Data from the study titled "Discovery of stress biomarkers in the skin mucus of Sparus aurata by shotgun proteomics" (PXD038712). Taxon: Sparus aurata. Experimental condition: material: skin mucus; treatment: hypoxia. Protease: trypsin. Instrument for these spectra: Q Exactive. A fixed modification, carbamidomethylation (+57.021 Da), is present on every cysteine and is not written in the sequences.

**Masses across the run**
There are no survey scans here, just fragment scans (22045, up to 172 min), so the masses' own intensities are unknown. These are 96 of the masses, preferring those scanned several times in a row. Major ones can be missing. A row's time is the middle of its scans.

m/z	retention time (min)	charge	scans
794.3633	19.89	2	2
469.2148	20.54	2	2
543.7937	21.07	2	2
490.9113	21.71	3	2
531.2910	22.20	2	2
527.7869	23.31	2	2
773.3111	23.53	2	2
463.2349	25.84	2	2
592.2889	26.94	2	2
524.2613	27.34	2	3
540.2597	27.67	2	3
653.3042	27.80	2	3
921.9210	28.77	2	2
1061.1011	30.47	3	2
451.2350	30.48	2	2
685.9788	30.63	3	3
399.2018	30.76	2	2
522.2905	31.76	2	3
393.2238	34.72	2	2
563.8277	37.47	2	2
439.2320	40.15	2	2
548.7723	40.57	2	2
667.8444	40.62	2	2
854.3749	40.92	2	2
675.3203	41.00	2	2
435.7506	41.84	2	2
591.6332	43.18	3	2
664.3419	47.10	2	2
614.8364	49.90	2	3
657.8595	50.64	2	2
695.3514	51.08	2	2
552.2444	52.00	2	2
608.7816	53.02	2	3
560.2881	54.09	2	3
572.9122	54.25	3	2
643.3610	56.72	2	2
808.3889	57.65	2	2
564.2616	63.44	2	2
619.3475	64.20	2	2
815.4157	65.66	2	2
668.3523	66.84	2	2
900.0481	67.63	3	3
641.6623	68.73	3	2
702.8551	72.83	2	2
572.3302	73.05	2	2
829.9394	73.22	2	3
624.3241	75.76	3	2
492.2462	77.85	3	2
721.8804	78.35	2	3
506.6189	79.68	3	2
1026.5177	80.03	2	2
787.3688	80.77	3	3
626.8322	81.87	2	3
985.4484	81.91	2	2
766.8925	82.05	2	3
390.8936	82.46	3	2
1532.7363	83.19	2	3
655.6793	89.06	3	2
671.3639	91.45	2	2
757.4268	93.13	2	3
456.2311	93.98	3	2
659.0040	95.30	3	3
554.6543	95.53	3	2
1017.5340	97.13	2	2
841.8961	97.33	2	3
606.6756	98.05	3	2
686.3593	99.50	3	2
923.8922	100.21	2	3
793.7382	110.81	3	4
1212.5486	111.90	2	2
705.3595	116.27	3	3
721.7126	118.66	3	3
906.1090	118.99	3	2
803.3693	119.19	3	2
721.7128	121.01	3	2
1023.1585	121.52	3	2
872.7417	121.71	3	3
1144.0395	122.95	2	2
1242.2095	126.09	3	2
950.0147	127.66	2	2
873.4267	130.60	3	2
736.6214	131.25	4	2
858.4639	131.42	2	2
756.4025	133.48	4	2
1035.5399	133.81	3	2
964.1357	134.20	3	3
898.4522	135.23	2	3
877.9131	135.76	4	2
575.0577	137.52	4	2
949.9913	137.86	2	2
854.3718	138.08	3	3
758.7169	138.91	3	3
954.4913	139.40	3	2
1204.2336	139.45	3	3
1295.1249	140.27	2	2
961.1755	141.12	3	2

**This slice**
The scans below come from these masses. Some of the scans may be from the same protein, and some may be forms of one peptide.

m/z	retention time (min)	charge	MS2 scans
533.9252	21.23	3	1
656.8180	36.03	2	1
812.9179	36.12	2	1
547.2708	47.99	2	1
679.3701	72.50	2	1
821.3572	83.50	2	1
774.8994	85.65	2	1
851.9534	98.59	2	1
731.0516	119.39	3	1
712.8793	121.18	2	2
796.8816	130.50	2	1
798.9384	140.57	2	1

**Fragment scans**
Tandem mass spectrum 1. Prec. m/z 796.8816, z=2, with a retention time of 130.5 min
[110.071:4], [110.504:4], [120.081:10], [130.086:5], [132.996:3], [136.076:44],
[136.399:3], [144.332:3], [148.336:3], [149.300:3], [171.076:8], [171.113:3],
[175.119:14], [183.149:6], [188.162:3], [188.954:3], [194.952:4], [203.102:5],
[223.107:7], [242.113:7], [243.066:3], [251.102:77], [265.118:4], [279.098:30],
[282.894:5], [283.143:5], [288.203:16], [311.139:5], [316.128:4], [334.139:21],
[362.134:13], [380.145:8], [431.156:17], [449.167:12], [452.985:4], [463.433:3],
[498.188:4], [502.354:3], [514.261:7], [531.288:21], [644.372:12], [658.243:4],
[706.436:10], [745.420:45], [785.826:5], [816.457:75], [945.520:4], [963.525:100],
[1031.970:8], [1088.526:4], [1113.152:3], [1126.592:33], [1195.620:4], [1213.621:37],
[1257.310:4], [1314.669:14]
Peaks accounted for: 175.119: y1 +R, 288.203: y2 +L, 531.288: y4 +NE, 644.372: y5 +I, 745.420: y6 +T, 816.457: y7 +A, 963.525: y8 +F, 1126.592: y9 +Y, 1213.621: y10 +S, 1314.669: y11 +T, 279.098: b2 +DY, 380.145: b3 +T, 514.261: y4-NH3, 945.520: y8-H2O, 1195.620: y10-H2O, 362.134: b3-H2O, 449.167: b4-H2O, 251.102: a2, 265.118: YT internal, 283.143: YF-CO internal, 311.139: YF internal, 120.081: immonium F, 136.076: immonium Y
Hits:
1. DYTSYFATINELR, probability 99%
Source protein: Keratin 99 (LOC115581206, A0A671TU92) (or a close relative)

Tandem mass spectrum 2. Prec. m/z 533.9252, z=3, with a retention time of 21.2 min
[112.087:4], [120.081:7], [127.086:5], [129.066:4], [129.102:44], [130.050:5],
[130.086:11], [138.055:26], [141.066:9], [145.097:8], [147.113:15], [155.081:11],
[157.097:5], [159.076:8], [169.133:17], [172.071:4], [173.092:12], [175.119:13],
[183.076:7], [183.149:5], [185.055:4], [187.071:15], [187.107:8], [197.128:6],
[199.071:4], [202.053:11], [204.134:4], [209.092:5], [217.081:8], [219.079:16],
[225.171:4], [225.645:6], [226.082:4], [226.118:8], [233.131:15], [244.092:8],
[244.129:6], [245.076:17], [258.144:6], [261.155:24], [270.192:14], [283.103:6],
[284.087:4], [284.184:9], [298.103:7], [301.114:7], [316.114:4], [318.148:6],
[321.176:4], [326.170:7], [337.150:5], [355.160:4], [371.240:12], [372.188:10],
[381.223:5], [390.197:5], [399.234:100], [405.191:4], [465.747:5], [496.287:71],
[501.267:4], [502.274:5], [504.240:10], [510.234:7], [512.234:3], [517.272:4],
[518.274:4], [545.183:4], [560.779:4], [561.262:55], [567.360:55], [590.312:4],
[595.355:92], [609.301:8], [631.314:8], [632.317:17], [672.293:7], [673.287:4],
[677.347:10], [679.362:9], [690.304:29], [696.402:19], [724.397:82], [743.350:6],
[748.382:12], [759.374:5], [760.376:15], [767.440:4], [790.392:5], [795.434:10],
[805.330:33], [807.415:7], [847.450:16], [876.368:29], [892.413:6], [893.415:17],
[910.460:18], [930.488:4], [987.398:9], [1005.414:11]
Peaks accounted for: 147.113: y1 +K, 261.155: y2 +N, 390.197: y3 +E, 504.240: y4 +N, 561.262: y5 +G, 690.304: y6 +E, 805.330: y7 +D, 876.368: y8 +A, 1005.414: y9 +E, 270.192: b2 +RL, 399.234: b3 +E, 496.287: b4 +P, 595.355: b5 +V, 724.397: b6 +E, 795.434: b7 +A, 910.460: b8 +D, 129.102: y1-H2O, 130.086: y1-NH3, 244.129: y2-NH3, 372.188: y3-H2O, 672.293: y6-H2O, 987.398: y9-H2O, 127.086: b2-NH3^2+, 381.223: b3-H2O, 371.240: a3, 567.360: a5, 696.402: a6, 767.440: a7, 159.076: AD-CO internal, 169.133: PV-CO internal, 172.071: GN internal, 187.071: AD internal, 197.128: PV internal, 217.081: DE-CO internal, 226.082: NE-H2O internal, 244.092: NE internal, 245.076: DE internal, 283.103: EGN-H2O internal, 298.103: EAD-H2O internal, 301.114: EGN internal, 316.114: EAD internal, 326.170: EPV internal, 512.234: PVEAD internal, 112.087: immonium R-NH3
Hits:
1. RLEPVEADEGNENK, probability 99%
Source protein: deoxyhypusine synthase (DHPS, A0A671WRX9)

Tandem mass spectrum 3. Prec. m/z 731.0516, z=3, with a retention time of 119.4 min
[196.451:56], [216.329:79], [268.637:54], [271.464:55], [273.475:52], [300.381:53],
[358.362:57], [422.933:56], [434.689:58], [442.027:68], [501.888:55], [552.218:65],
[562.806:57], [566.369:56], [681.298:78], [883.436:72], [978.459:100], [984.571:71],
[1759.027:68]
Peaks accounted for: 984.571: y9, 681.298: b5, 978.459: b8 +PSL
Hits:
1. DFRFDPSLTQPSVIVQDVK, probability 60%
Source protein: Haloacid dehalogenase-like hydrolase domain-containing 5 (HDHD5, A0A671U0D4), if the peptide is right

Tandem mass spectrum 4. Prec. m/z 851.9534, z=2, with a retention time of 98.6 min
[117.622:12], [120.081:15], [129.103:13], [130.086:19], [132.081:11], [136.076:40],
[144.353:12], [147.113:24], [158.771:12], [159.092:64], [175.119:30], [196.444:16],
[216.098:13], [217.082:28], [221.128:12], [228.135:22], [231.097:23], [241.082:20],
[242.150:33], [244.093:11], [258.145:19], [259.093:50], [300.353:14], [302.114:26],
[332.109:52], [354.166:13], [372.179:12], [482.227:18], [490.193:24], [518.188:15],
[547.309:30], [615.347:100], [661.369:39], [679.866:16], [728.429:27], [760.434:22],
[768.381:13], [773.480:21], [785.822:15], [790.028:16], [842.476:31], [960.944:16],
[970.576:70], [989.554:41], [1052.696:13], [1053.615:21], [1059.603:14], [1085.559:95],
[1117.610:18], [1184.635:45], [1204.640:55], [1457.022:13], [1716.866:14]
Peaks accounted for: nothing assigned
Hits: none found
Part of the spectrum fits: SEDWVDQNLPLTER, 2+, precursor 851.41. Ions: 175.119: y1, 217.082: b2, 332.109: b3, 518.188: b4, 615.347: y5, 728.429: y6, 842.476: y7, 1085.559: y9, 1184.635: y10

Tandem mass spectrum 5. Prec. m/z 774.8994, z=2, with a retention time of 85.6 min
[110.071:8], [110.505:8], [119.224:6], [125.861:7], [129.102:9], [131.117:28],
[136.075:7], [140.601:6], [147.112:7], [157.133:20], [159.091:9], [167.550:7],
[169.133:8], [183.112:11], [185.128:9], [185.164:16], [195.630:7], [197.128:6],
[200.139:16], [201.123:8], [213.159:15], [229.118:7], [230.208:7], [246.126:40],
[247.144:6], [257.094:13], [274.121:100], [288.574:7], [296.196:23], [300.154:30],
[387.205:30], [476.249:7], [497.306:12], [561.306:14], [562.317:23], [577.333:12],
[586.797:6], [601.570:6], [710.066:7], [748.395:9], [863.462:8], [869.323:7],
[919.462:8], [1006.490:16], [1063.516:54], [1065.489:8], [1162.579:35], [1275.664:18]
Peaks accounted for: 147.112: y1 +K, 562.317: y6, 748.395: y7 +W, 919.462: y9 +GN, 1006.490: y10 +S, 1063.516: y11 +G, 1162.579: y12 +V, 1275.664: y13 +I, 274.121: b2 +IC, 387.205: b3 +I, 129.102: y1-H2O, 200.139: y2-H2O, 201.123: y2-NH3, 246.126: a2, 157.133: IA-CO internal, 185.128: IA internal, 185.164: IV-CO internal, 213.159: IV internal, 159.091: immonium W
Hits:
1. ICIVGSGNWGSSIAK, probability 99%
Source protein: Glycerol-3-phosphate dehydrogenase [NAD(+)] (LOC115577296, A0A671WUQ5)

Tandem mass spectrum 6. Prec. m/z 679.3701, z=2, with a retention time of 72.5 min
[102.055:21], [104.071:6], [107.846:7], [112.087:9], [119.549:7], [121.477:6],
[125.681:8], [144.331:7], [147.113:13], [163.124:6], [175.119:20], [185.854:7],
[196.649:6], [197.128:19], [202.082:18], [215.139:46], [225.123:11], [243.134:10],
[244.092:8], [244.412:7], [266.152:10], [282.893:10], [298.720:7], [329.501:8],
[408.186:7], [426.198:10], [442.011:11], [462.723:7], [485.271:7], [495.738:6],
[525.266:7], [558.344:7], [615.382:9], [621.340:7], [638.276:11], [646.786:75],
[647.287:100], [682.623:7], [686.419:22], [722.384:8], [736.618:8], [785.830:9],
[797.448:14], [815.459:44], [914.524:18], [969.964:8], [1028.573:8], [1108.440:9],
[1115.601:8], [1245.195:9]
Peaks accounted for: 147.113: y1 +K, 615.382: y5, 686.419: y6 +A, 815.459: y7 +E, 914.524: y8 +V, 1028.573: y9 +N, 1115.601: y10 +S, 243.134: b2 +EL, 485.271: y4-NH3, 797.448: y7-H2O, 225.123: b2-H2O, 426.198: b4-H2O, 525.266: b5-H2O, 102.055: a1, 215.139: a2
Hits:
1. ELSNVEALQNLK, probability 99%
Source protein: Acidic leucine-rich nuclear phosphoprotein 32 family member (ANP32E, A0A671UMS9)

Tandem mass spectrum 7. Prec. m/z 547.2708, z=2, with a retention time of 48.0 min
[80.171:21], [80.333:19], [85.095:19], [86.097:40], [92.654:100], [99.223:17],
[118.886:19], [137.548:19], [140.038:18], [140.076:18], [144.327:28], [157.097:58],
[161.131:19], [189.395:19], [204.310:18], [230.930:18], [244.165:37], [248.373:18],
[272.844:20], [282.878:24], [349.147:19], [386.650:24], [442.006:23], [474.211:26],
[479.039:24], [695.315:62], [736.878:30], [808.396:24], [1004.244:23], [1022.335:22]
Peaks accounted for: 244.165: y2 +PK, 695.315: y6, 808.396: y7 +I, 157.097: a2, 86.097: immonium L/I
Hits:
1. SPTIGCFSPK, probability 90%
Source protein: Plakophilin 1 (PKP1, A0A671YI06)

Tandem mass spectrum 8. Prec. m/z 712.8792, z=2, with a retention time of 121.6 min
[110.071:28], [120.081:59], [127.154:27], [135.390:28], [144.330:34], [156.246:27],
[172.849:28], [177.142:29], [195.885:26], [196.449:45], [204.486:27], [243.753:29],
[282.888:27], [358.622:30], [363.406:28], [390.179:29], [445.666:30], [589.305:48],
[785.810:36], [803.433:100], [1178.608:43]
Peaks accounted for: 589.305: y7, 803.433: y9 +TI, 1178.608: y12 +FDI, 120.081: immonium F
Hits:
1. VFFDITIGGAATGR, probability 60%
Source protein: Peptidyl-prolyl cis-trans isomerase (LOC115592637, A0A671YP59), if the peptide is right

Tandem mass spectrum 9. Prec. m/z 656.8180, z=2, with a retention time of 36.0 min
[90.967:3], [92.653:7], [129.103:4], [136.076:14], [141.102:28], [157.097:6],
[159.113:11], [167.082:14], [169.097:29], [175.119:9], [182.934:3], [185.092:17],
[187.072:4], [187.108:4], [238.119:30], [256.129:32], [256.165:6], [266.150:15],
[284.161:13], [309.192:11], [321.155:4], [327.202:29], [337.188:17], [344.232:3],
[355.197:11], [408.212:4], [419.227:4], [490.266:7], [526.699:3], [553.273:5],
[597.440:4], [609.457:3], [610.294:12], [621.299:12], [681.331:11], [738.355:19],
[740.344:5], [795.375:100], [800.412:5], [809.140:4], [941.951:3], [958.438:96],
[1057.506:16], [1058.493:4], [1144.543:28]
Peaks accounted for: 175.119: y1 +R, 553.273: y5, 610.294: y6 +G, 681.331: y7 +A, 738.355: y8 +G, 795.375: y9 +G, 958.438: y10 +Y, 1057.506: y11 +V, 1144.543: y12 +S, 621.299: y13^2+ +P, 169.097: b2 +AP, 256.129: b3 +S, 355.197: b4 +V, 238.119: b3-H2O, 337.188: b4-H2O, 141.102: a2, 327.202: a4, 157.097: PS-CO internal, 159.113: SV-CO internal, 167.082: PS-H2O internal, 185.092: PS internal, 187.108: SV internal, 266.150: PSV-H2O internal, 284.161: PSV internal, 136.076: immonium Y
Hits:
1. APSVYGGAGGYGTR, probability 99%
Source protein: Keratin 99 (LOC115581206, A0A671TU92) (or a close relative)

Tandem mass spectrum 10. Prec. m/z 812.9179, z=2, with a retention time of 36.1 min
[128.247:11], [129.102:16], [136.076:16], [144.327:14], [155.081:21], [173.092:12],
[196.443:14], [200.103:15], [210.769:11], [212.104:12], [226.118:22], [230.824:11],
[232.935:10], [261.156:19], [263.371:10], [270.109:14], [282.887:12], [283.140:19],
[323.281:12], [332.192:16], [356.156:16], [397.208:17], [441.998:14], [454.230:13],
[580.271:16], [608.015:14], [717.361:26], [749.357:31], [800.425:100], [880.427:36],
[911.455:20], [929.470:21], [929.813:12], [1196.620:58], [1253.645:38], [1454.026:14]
Peaks accounted for: 261.156: y2 +NK, 332.192: y3 +A, 800.425: y8, 929.470: y9 +E, 1196.620: y12 +PGL, 1253.645: y13 +G, 173.092: b2 +AT, 129.102: y1-H2O, 911.455: y9-H2O, 155.081: b2-H2O, 226.118: b3-H2O, 200.103: AQ internal, 212.104: GPG internal, 283.140: QGP internal, 356.156: PSGN internal, 397.208: PGLE internal
Hits:
1. ATAQGPGLEPSGNIANK, probability 90%
Source protein: Filamin A (flna, A0A671TL89)

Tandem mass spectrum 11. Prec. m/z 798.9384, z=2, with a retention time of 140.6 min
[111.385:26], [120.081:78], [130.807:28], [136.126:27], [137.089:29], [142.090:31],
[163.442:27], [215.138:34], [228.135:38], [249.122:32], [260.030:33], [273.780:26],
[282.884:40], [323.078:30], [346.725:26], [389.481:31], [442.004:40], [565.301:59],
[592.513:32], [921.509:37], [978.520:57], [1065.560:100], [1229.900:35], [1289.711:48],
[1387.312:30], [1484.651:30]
Peaks accounted for: 565.301: y5, 921.509: y9, 978.520: y10 +G, 1065.560: y11 +S, 249.122: b2 +FT, 120.081: immonium F
Hits:
1. FTLGLSGGSLVSMLSK, probability 90%
Source protein: 6-phosphogluconolactonase (PGLS, A0A671XR35)

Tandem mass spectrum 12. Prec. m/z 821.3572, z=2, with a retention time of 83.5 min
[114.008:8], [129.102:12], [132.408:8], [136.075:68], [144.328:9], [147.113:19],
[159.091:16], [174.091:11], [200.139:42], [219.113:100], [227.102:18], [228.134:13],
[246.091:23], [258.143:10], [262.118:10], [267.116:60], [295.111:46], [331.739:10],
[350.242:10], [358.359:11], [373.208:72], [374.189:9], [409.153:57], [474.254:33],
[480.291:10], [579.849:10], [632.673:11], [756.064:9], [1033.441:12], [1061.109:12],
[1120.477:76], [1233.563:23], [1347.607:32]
Peaks accounted for: 147.113: y1 +K, 373.208: y3 +PE, 474.254: y4 +T, 1033.441: y8, 1120.477: y9 +S, 1233.563: y10 +I, 1347.607: y11 +N, 295.111: b2 +YM, 409.153: b3 +N, 129.102: y1-H2O, 258.143: y2-H2O, 267.116: a2, 200.139: NI-CO internal, 227.102: PE internal, 228.134: NI internal, 246.091: MN internal, 136.075: immonium Y, 159.091: immonium W
Hits:
1. YMNISDEWETPEK, probability 99%
Source protein: Eukaryotic translation initiation factor 3 subunit B (EIF3B, A0A671UYD8)

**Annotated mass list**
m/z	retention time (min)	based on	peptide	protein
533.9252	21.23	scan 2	RLEPVEADEGNENK	DHPS
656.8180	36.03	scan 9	APSVYGGAGGYGTR	Keratin 99 (A0A671TU92) (or a close relative)
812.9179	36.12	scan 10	ATAQGPGLEPSGNIANK	flna
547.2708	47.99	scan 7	SPTIGCFSPK	PKP1
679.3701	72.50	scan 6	ELSNVEALQNLK	ANP32E
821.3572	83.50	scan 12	YMNISDEWETPEK	EIF3B
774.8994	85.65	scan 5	ICIVGSGNWGSSIAK	Glycerol-3-phosphate dehydrogenase [NAD(+)] (A0A671WUQ5)
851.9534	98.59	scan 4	unlabelled	-
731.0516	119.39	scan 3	DFRFDPSLTQPSVIVQDVK (uncertain)	HDHD5, if the peptide is right
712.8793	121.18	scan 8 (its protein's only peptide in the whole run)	VFFDITIGGAATGR (uncertain)	Peptidyl-prolyl cis-trans isomerase (A0A671YP59), if the peptide is right (rests on one peptide)
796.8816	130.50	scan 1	DYTSYFATINELR	Keratin 99 (A0A671TU92) (or a close relative)
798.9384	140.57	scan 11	FTLGLSGGSLVSMLSK	PGLS

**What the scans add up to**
- Scans 1 and 9: 2 peptides of Keratin 99 (LOC115581206, A0A671TU92). These scans cover residues 129-142 and 213-225 of its 524 residues.